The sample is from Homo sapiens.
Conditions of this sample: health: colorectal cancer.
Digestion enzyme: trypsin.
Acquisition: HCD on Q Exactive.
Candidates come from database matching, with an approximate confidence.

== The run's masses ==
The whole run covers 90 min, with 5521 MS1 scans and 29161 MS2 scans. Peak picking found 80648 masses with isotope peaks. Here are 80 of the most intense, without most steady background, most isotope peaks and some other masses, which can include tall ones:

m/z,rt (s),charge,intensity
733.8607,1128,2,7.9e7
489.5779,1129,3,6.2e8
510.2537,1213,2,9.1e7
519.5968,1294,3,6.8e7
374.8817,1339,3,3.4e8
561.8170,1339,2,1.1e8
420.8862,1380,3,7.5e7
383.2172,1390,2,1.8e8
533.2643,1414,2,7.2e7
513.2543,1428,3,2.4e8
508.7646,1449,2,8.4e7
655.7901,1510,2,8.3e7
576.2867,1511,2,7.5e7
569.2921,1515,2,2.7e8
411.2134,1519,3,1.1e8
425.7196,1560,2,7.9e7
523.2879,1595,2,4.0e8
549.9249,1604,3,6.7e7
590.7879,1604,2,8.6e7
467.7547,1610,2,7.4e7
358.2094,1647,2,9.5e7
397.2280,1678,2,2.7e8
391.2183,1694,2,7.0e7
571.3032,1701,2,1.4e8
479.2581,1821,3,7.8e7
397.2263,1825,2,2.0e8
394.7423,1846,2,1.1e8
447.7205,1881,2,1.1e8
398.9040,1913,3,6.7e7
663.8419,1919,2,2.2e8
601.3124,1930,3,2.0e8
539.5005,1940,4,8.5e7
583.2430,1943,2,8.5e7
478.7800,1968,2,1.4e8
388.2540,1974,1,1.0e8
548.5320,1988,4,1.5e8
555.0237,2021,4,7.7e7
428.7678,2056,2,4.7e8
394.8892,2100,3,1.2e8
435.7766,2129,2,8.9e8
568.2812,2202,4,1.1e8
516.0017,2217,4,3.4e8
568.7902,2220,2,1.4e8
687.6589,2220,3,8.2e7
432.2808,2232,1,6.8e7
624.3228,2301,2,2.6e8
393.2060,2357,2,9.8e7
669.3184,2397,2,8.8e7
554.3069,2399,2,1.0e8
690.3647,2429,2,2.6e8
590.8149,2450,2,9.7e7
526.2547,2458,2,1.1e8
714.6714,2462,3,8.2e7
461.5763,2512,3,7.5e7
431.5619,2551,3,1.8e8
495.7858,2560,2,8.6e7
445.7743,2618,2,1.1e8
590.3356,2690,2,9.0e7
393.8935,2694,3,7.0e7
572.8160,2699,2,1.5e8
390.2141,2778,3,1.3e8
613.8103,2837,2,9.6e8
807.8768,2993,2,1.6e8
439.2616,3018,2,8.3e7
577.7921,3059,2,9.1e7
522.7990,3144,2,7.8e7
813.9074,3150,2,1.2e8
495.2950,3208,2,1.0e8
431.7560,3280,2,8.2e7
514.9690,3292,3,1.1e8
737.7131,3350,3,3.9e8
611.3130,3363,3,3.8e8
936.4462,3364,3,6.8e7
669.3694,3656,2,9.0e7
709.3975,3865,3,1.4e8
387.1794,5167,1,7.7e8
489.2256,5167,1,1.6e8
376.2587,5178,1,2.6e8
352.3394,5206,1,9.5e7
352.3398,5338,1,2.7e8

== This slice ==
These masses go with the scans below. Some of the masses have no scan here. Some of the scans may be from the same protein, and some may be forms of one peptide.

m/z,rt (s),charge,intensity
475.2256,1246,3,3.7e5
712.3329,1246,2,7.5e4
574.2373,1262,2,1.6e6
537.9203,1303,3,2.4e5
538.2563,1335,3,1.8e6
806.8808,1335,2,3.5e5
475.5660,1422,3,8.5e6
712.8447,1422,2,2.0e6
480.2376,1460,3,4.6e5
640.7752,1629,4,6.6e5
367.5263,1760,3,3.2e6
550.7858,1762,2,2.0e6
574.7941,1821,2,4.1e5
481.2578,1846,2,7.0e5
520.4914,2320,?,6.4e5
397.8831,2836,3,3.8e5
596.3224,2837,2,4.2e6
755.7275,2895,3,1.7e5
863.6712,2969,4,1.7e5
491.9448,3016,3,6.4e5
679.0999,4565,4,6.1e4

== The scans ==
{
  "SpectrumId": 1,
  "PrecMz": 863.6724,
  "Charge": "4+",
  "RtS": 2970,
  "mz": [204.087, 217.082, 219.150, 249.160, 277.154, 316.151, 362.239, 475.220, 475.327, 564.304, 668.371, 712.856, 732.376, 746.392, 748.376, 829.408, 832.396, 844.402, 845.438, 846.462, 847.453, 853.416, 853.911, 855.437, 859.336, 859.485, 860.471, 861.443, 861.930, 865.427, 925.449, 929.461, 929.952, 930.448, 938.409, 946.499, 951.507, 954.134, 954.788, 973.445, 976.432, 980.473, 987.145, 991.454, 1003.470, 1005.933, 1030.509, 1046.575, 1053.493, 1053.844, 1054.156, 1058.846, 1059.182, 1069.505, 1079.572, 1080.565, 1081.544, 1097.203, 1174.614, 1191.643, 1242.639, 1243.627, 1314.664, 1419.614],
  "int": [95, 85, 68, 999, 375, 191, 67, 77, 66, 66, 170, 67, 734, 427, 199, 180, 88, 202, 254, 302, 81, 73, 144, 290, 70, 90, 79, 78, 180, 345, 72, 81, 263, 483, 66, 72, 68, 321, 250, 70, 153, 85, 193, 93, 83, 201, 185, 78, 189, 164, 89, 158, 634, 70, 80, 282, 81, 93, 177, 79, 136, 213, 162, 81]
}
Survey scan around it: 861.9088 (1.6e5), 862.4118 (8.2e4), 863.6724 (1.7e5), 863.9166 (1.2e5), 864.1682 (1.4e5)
Interpretation: YLSEVASGDNKQTTVSNSQQAYQ(deam)EAFEISKK - leaning
Fragment matches: 362.239 is y3, 475.327 is y4, 951.507 is y8, 1080.565 is y9, 1243.627 is y10, 1314.664 is y11, 829.408 is y14²⁺, 929.952 is y16²⁺, 930.448 is y25³⁺, 954.134 is y26³⁺, 987.145 is y27³⁺, 1059.182 is y29³⁺, 277.154 is b2, 1069.505 is b20²⁺, 712.856 is y12-H2O²⁺, 475.220 is b4-H2O, 832.396 is b16-NH3²⁺, 249.160 is a2, 316.151 is SEV internal

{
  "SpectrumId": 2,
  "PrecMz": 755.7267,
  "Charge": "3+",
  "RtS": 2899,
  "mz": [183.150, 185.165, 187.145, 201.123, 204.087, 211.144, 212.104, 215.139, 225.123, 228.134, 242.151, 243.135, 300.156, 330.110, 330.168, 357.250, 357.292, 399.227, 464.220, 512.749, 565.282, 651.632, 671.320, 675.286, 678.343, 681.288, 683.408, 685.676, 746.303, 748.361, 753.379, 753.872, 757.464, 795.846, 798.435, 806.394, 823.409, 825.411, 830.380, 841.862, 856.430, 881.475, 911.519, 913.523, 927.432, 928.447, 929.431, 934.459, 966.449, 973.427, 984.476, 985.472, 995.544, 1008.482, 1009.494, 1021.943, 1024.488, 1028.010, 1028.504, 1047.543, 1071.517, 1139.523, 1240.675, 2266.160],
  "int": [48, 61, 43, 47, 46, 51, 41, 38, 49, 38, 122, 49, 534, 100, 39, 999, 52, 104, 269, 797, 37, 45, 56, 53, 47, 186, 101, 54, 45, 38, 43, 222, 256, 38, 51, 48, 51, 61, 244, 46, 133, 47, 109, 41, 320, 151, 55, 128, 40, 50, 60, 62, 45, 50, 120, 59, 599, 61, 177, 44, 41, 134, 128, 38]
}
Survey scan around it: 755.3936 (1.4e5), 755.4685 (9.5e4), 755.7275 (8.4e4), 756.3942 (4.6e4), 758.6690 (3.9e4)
Interpretation: IQKELADITLDPPPNC(cam)SAGPK as its M+1 isotope - fairly confident
Fragment matches: 830.380 is y8, 927.432 is y9, 464.220 is y9²⁺, 1024.488 is y10, 512.749 is y10²⁺, 1139.523 is y11, 242.151 is b2, 683.408 is b6, 798.435 is b7, 911.519 is b8, 1240.675 is b11, 225.123 is b2-NH3, 995.544 is b9-NH3, 300.156 is LAD internal, 330.168 is DIT internal

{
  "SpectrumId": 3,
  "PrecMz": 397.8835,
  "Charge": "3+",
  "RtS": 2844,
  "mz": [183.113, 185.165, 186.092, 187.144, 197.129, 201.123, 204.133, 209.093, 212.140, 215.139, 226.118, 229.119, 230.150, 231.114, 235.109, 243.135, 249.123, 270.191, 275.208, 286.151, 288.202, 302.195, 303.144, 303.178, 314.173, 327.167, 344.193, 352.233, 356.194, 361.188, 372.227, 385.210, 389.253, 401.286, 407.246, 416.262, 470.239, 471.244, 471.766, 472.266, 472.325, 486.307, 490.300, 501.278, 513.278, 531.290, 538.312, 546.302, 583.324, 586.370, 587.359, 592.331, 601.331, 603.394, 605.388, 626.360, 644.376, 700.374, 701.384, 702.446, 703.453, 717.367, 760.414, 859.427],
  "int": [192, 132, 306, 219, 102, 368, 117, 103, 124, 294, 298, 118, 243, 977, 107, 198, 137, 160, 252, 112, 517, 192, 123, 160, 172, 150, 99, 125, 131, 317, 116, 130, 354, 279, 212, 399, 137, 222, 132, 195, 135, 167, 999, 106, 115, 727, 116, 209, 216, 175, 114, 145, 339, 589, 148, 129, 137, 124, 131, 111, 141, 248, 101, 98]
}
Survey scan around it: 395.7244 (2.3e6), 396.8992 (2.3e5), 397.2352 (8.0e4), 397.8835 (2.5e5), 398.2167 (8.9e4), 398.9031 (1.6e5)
Interpretation: LEAAYLDLQR - confident
Fragment matches: 303.178 is y2, 416.262 is y3, 531.290 is y4, 644.376 is y5, 243.135 is b2, 314.173 is b3, 385.210 is b4, 286.151 is y2-NH3, 513.278 is y4-H2O, 626.360 is y5-H2O, 215.139 is a2

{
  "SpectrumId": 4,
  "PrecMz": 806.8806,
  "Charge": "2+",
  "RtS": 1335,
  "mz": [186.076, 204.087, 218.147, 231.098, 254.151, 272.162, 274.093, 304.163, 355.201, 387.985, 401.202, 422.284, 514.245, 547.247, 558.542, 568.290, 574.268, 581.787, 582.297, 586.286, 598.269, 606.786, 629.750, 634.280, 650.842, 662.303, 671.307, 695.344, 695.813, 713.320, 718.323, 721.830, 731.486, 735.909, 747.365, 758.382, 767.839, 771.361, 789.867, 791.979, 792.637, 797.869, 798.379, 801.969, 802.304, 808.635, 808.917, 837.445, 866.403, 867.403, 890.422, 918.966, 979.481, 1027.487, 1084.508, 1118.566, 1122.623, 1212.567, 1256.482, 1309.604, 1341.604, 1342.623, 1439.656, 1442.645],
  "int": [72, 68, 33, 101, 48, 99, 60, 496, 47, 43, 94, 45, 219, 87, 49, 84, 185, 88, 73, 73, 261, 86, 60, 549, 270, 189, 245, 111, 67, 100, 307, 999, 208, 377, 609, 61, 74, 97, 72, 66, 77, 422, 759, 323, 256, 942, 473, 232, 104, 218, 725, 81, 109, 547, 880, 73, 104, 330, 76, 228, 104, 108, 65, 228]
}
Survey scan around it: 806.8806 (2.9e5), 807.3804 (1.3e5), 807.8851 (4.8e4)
Interpretation: AVTEQGHE(me)LSNEER - fairly confident
Fragment matches: 304.163 is y2, 547.247 is y4, 634.280 is y5, 747.365 is y6, 890.422 is y7, 1027.487 is y8, 514.245 is y8²⁺, 1084.508 is y9, 1212.567 is y10, 606.786 is y10²⁺, 1341.604 is y11, 671.307 is y11²⁺, 1442.645 is y12, 721.830 is y12²⁺, 771.361 is y13²⁺, 272.162 is b3, 401.202 is b4, 586.286 is b6, 866.403 is b8, 979.481 is b9, 1309.604 is b12, 598.269 is y10-NH3²⁺, 662.303 is y11-H2O²⁺, 713.320 is y12-NH3²⁺, 254.151 is b3-H2O, 231.098 is TE internal

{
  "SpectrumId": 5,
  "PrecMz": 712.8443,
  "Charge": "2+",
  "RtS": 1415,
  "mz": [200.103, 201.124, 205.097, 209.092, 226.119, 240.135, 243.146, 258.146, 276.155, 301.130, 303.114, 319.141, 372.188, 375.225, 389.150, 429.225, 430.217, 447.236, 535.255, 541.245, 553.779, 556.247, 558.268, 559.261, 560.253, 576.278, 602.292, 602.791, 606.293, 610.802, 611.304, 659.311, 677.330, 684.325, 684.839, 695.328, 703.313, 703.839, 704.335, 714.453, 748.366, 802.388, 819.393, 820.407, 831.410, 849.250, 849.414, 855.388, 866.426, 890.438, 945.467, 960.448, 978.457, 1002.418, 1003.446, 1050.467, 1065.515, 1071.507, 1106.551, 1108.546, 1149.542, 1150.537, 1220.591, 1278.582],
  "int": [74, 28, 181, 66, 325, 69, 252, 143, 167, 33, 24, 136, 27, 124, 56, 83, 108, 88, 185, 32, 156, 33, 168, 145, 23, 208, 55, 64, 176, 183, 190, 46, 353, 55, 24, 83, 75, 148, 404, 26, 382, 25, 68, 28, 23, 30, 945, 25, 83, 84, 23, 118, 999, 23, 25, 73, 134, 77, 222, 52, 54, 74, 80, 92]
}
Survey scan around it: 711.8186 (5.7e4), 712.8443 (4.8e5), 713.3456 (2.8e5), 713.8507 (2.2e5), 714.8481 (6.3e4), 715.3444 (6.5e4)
Interpretation: GFNKETAAAC(cam)VEK - confident
Fragment matches: 276.155 is y2, 375.225 is y3, 535.255 is y4, 606.293 is y5, 849.414 is y8, 978.457 is y9, 1106.551 is y10, 553.779 is y10²⁺, 1220.591 is y11, 610.802 is y11²⁺, 205.097 is b2, 319.141 is b3, 447.236 is b4, 576.278 is b5, 677.330 is b6, 748.366 is b7, 819.393 is b8, 890.438 is b9, 1050.467 is b10, 1149.542 is b11, 1278.582 is b12, 258.146 is y2-H2O, 831.410 is y8-H2O, 960.448 is y9-H2O, 602.292 is y11-NH3²⁺, 301.130 is b3-H2O, 429.225 is b4-H2O, 558.268 is b5-H2O, 659.311 is b6-H2O, 703.839 is parent-H2O²⁺, 704.335 is parent-NH3²⁺, 243.146 is NK internal, 303.114 is AAC(cam) internal, 372.188 is NKE internal, 389.150 is C(cam)VE internal, 602.791 is y11-NH3²⁺ M+1, 611.304 is y11²⁺ M+1, 1150.537 is b11 M+1

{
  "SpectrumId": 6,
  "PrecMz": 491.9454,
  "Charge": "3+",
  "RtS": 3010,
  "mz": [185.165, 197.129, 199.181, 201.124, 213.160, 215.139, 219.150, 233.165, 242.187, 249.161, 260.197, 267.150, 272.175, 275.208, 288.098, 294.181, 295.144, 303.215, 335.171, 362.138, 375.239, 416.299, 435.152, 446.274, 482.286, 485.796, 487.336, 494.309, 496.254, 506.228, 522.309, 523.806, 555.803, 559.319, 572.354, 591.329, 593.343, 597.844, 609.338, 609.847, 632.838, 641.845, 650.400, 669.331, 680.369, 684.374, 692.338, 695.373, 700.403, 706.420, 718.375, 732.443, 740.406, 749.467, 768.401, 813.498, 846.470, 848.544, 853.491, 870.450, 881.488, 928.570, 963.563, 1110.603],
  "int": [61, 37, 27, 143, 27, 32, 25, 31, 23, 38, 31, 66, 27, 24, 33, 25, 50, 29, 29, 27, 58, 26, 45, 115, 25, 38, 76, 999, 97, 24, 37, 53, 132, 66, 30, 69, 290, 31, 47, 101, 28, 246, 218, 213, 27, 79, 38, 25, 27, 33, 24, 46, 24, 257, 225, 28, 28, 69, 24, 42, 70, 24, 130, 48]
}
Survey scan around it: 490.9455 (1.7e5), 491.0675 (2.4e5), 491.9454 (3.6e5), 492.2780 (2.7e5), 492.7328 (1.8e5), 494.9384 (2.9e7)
Interpretation: TQRPADVIFATVR - fairly confident
Fragment matches: 375.239 is y3, 446.274 is y4, 593.343 is y5, 706.420 is y6, 669.331 is b6, 335.171 is b6²⁺, 768.401 is b7, 881.488 is b8, 641.845 is b12-NH3²⁺, 740.406 is a7, 853.491 is a8

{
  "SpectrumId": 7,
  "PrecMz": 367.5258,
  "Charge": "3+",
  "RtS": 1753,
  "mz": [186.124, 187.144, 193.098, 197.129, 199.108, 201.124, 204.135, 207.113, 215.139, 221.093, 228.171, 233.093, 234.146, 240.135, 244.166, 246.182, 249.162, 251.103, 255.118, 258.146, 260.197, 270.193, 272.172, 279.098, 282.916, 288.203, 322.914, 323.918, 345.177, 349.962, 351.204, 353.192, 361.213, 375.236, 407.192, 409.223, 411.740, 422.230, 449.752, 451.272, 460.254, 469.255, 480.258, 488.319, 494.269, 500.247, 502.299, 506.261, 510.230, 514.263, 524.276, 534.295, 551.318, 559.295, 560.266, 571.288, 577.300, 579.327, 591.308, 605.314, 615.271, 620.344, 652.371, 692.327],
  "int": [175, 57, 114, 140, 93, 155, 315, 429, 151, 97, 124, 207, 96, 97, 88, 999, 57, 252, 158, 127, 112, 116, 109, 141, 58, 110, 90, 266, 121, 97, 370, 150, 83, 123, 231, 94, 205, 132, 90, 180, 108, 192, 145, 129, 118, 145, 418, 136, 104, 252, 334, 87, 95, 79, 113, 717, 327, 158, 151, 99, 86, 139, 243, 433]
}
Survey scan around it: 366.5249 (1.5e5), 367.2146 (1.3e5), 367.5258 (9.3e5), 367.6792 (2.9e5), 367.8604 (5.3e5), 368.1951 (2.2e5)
Interpretation: YDGLKYDVK - confident
Fragment matches: 246.182 is y2, 361.213 is y3, 524.276 is y4, 652.371 is y5, 411.740 is y7²⁺, 469.255 is y8²⁺, 279.098 is b2, 577.300 is b5, 228.171 is y2-H2O, 506.261 is y4-H2O, 460.254 is y8-H2O²⁺, 559.295 is b5-H2O, 251.103 is a2, 407.192 is KYD internal

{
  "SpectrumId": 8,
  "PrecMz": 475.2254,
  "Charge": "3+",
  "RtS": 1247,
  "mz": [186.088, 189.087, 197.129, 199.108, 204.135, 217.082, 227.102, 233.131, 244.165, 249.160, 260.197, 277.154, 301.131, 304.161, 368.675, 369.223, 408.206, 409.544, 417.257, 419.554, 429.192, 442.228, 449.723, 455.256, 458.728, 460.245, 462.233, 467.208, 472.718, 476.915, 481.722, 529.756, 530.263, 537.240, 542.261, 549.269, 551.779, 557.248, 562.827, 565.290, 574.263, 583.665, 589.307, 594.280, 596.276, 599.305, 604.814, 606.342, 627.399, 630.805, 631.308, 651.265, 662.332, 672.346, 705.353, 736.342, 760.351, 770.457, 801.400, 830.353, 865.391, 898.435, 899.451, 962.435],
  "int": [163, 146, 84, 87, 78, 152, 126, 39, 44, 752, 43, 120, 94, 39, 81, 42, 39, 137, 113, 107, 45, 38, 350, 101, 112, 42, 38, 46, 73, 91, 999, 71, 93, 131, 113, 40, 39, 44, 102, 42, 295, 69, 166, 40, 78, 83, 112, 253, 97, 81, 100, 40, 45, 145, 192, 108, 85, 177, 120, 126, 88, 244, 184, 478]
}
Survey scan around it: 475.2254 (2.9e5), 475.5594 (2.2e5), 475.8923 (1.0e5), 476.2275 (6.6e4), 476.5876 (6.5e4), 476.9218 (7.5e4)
Interpretation: YLGQPEM(ox)GDKNR - confident
Fragment matches: 417.257 is y3, 589.307 is y5, 736.342 is y6, 368.675 is y6²⁺, 865.391 is y7, 962.435 is y8, 481.722 is y8²⁺, 574.263 is y10²⁺, 630.805 is y11²⁺, 277.154 is b2, 462.233 is b4, 672.346 is y6-CH4SO, 898.435 is y8-CH4SO, 449.723 is y8-CH4SO²⁺, 472.718 is y8-H2O²⁺, 537.240 is y9-NH3²⁺, 542.261 is b5-NH3, 249.160 is a2, 186.088 is GQ internal, 199.108 is PE-CO internal, 227.102 is PE internal, 631.308 is y11²⁺ M+1

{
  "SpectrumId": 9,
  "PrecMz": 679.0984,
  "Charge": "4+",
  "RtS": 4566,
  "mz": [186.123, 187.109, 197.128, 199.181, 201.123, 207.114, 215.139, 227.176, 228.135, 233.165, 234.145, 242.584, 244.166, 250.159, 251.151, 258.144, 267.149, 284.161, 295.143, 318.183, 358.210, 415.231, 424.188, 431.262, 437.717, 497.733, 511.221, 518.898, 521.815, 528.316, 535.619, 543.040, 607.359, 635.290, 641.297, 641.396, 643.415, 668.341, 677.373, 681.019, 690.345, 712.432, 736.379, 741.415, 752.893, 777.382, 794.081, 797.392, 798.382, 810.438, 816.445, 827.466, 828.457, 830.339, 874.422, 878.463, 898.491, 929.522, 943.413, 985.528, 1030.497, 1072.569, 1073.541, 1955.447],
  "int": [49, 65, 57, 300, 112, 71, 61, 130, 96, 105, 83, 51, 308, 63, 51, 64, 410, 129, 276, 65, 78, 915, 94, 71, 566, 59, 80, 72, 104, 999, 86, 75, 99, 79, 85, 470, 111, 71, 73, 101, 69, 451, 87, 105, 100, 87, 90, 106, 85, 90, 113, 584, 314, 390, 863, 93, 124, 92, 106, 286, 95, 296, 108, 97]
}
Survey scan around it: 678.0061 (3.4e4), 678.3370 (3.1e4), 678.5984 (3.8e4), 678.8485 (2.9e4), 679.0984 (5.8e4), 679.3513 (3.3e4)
Interpretation: no peptide assigned

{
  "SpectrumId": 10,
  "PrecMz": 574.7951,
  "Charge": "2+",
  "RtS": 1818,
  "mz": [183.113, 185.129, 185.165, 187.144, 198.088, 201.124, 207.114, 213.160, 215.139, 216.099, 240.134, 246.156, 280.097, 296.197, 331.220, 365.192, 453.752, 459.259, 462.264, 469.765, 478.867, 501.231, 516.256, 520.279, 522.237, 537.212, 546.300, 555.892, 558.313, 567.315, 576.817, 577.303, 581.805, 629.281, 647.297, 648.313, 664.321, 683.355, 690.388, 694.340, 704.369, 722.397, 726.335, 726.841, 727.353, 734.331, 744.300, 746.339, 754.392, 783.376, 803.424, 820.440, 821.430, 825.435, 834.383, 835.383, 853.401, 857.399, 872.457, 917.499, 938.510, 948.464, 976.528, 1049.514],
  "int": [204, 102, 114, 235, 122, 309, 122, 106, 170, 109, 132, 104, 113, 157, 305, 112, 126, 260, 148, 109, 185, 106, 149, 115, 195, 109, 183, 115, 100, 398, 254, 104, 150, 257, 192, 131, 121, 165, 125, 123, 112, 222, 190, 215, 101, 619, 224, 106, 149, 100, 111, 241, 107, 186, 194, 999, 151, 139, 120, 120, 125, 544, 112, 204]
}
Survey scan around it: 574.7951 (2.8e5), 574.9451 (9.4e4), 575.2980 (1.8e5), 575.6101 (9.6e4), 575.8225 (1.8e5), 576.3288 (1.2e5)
Interpretation: VTLTSEE(me)EAR - tentative / VTLTSEEE(me)AR - tentative / VTLTSE(me)EEAR - doubtful
Fragment matches (top candidate): 246.156 is y2, 647.297 is y5, 734.331 is y6, 835.383 is y7, 948.464 is y8, 1049.514 is y9, 201.124 is b2, 501.231 is y4-NH3, 629.281 is y5-H2O, 516.256 is y9-H2O²⁺, 183.113 is b2-H2O, 296.197 is b3-H2O

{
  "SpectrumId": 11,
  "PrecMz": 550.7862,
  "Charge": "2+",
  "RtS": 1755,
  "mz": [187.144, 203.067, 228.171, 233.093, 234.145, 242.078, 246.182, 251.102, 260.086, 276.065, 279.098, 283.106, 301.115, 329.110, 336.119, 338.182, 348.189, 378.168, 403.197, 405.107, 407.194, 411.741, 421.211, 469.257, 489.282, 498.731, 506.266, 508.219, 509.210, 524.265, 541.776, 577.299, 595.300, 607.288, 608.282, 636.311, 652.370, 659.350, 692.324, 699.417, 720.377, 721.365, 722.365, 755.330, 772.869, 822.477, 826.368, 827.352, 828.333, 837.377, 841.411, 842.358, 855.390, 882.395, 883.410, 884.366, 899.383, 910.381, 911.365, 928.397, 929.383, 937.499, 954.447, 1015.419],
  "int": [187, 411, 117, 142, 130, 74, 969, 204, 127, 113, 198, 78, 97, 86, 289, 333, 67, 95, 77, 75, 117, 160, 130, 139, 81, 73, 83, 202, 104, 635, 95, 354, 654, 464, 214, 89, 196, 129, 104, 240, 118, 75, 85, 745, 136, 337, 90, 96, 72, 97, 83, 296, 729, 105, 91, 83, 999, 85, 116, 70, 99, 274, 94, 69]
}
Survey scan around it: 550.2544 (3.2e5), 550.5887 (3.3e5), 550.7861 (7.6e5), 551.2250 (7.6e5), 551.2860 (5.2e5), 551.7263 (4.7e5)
The same neutral mass as scan 7, in a different charge state and at about the same time. Shared peaks include scan 7's b2, b5, y2, y5, y7²⁺ and y8²⁺.
Interpretation: YDGLKYDVK - confident
Fragment matches: 246.182 is y2, 652.370 is y5, 822.477 is y7, 411.741 is y7²⁺, 937.499 is y8, 469.257 is y8²⁺, 279.098 is b2, 336.119 is b3, 577.299 is b5, 855.390 is b7, 228.171 is y2-H2O, 506.266 is y4-H2O, 837.377 is b7-H2O, 251.102 is a2, 541.776 is parent-H2O²⁺, 378.168 is YDV internal, 407.194 is KYD internal

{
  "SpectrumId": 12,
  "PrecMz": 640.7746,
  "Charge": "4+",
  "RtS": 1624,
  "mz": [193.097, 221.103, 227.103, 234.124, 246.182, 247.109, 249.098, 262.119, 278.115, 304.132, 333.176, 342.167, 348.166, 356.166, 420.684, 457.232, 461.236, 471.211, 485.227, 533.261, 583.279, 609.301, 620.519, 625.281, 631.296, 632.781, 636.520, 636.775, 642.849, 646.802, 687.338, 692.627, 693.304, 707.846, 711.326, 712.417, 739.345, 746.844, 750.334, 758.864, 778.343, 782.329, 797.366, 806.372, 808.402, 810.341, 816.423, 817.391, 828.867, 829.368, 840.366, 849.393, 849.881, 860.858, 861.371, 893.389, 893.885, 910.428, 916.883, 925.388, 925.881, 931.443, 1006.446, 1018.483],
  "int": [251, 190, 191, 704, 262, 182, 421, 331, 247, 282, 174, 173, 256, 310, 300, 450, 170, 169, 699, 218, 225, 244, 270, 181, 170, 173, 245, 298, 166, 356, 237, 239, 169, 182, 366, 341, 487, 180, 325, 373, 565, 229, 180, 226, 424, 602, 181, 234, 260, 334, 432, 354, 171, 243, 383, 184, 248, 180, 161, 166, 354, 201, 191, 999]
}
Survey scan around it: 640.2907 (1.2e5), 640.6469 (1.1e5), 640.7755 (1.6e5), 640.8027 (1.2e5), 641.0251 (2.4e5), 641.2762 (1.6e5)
Interpretation: (pyro)-QHVHPEETGGSDRYC(cam)NLM(ox)M(ox)QR - fairly confident
Fragment matches: 810.341 is y13²⁺, 860.858 is y14²⁺, 925.388 is y15²⁺, 692.627 is y17³⁺, 249.098 is b2, 348.166 is b3, 485.227 is b4, 711.326 is b6, 356.166 is b6²⁺, 840.366 is b7, 420.684 is b7²⁺, 471.211 is b8²⁺, 925.881 is b16²⁺, 778.343 is y13-CH4SO²⁺, 828.867 is y14-CH4SO²⁺, 893.389 is y15-CH4SO²⁺, 693.304 is b6-H2O, 916.883 is b16-H2O²⁺, 221.103 is a2, 457.232 is a4, 636.520 is parent-NH3⁴⁺, 636.775 is parent-NH3⁴⁺ M+1, 829.368 is y14-CH4SO²⁺ M+1, 893.885 is y15-CH4SO²⁺ M+1

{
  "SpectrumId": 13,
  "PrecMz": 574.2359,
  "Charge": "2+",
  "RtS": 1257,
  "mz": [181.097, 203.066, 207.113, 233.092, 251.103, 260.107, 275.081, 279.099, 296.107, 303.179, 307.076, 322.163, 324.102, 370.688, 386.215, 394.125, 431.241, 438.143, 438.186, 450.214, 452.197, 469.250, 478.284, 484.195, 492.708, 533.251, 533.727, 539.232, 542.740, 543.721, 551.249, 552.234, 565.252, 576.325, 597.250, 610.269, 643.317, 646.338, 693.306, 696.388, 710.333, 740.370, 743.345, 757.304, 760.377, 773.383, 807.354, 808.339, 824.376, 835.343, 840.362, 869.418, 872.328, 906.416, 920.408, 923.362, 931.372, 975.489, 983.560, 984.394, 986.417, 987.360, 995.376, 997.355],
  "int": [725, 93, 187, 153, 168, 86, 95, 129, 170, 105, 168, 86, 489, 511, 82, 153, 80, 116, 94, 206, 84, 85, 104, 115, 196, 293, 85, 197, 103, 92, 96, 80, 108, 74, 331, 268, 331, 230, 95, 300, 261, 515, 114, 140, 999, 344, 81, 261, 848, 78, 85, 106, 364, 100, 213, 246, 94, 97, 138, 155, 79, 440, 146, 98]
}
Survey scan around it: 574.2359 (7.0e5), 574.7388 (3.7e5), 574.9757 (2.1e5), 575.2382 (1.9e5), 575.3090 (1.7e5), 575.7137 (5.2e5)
Interpretation: YC(cam)NLM(ox)M(ox)QR - confident
Fragment matches: 303.179 is y2, 450.214 is y3, 597.250 is y4, 710.333 is y5, 824.376 is y6, 492.708 is y7²⁺, 324.102 is b2, 438.143 is b3, 386.215 is y3-CH4SO, 533.251 is y4-CH4SO, 646.338 is y5-CH4SO, 693.306 is y5-NH3, 760.377 is y6-CH4SO, 807.354 is y6-NH3, 920.408 is y7-CH4SO, 484.195 is y7-NH3²⁺, 296.107 is a2

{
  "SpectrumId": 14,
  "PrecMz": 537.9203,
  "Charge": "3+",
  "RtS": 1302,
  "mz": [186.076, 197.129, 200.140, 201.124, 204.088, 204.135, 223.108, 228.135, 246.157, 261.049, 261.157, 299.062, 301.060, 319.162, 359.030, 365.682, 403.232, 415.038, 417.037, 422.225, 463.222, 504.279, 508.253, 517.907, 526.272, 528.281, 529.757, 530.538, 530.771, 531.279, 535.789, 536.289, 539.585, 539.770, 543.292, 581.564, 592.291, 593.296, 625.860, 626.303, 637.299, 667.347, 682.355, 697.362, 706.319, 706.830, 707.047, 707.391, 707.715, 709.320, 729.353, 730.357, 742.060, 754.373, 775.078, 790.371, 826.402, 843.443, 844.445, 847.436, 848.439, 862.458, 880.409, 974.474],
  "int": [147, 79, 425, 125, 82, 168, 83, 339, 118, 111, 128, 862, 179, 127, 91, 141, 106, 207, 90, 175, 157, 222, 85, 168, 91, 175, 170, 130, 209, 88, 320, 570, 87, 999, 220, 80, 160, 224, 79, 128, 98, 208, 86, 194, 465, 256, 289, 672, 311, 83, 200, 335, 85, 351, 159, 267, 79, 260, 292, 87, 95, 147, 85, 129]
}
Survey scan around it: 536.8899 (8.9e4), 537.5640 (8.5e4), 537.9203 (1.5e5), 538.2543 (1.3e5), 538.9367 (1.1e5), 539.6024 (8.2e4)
Interpretation: SIC(cam)STTNIQC(cam)KN(deam)GK - tentative
Fragment matches: 204.135 is y2, 319.162 is y3, 848.439 is y7, 626.303 is y11²⁺, 706.319 is y12²⁺, 201.124 is b2

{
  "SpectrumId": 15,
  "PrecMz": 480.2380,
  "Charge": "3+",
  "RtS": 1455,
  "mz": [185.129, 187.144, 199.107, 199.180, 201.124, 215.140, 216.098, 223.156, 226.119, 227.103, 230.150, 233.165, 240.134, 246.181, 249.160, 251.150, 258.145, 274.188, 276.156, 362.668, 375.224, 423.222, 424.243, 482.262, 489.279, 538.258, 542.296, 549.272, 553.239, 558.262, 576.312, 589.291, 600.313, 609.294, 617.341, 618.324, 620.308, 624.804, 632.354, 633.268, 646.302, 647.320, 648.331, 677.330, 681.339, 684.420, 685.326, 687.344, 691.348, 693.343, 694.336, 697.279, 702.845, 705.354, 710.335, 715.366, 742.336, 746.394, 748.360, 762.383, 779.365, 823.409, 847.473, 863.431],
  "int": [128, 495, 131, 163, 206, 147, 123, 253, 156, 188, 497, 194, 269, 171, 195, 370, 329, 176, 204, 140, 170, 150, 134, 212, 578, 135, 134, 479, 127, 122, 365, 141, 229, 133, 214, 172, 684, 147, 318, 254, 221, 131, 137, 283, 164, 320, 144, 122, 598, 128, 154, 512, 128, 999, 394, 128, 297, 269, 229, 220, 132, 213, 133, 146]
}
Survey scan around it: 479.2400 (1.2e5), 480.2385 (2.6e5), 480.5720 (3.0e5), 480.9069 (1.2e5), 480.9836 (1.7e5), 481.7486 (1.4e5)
Relative to scan 5, the neutral mass is about 14.02 Da heavier. Shared peaks include scan 5's b6, b7, y2 and y3. Moved by the same mass: that scan's y4 to 549.272, y5 to 620.308, y8 to 863.431.
Interpretation: GFNKETAAAC(pam)VEK - fairly confident
Fragment matches: 276.156 is y2, 375.224 is y3, 549.272 is y4, 620.308 is y5, 691.348 is y6, 762.383 is y7, 863.431 is y8, 677.330 is b6, 748.360 is b7, 258.145 is y2-H2O, 609.294 is y11-NH3²⁺

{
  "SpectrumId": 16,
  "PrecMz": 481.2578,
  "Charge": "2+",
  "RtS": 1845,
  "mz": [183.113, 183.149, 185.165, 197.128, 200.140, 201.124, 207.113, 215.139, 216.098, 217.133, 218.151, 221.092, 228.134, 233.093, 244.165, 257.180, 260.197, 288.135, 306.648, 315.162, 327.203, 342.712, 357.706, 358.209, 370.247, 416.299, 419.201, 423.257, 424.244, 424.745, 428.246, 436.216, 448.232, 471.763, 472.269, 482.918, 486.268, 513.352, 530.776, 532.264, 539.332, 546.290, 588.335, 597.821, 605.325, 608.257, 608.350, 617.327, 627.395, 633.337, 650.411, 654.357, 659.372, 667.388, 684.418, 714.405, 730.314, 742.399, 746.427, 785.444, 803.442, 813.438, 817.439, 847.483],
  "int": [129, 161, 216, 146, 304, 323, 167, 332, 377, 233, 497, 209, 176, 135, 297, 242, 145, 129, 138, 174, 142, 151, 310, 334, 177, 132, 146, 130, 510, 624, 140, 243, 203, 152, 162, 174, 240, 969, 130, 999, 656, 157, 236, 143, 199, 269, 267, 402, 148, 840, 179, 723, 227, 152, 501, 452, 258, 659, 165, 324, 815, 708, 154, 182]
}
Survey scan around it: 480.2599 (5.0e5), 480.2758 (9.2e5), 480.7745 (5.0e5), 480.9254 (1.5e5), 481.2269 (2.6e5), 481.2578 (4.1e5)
Interpretation: SAGLFQNPK - confident
Fragment matches: 244.165 is y2, 358.209 is y3, 486.268 is y4, 633.337 is y5, 746.427 is y6, 803.442 is y7, 216.098 is b3

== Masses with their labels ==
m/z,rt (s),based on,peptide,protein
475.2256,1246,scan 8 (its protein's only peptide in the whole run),YLGQPEM(ox)GDKNR,MED18 (rests on one peptide)
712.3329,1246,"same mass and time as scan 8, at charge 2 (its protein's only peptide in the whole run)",YLGQPEM(ox)GDKNR,MED18 (rests on one peptide)
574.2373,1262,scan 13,YC(cam)NLM(ox)M(ox)QR,RNASE4
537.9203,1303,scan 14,SIC(cam)STTNIQC(cam)KN(deam)GK (uncertain),"RNASE4, if the peptide is right"
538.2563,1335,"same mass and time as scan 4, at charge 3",AVTEQGHE(me)LSNEER,YWHAB
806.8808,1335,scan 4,AVTEQGHE(me)LSNEER,YWHAB
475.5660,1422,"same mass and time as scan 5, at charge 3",GFNKETAAAC(cam)VEK,TSN
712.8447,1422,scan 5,GFNKETAAAC(cam)VEK,TSN
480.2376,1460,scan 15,GFNKETAAAC(pam)VEK,TSN
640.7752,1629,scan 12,(pyro)-QHVHPEETGGSDRYC(cam)NLM(ox)M(ox)QR,RNASE4
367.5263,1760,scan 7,YDGLKYDVK,TSN
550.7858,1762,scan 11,YDGLKYDVK,TSN
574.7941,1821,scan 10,VTLTSEE(me)EAR (site uncertain),LDHA
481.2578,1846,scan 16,SAGLFQNPK,CCS
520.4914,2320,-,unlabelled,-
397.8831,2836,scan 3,LEAAYLDLQR,TBCA
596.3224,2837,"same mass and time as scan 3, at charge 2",LEAAYLDLQR,TBCA
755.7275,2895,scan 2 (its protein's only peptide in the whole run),IQKELADITLDPPPNC(cam)SAGPK as its M+1 isotope,UBE2E1 (rests on one peptide)
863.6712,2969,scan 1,YLSEVASGDNKQTTVSNSQQAYQ(deam)EAFEISKK (uncertain),"YWHAB, if the peptide is right"
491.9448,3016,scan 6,TQRPADVIFATVR,MCM7
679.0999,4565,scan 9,unlabelled,-

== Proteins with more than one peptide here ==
- Scans 5, 7, 11 and 15: 2 peptides of Translin (TSN, Q15631). These scans cover residues 195-203 and 216-228 of its 228 residues.
- Scans 12 and 13: 2 peptides of Ribonuclease 4 (RNASE4, P34096). These scans cover residues 39-59 of its 147 residues. Scan 14 may belong here too.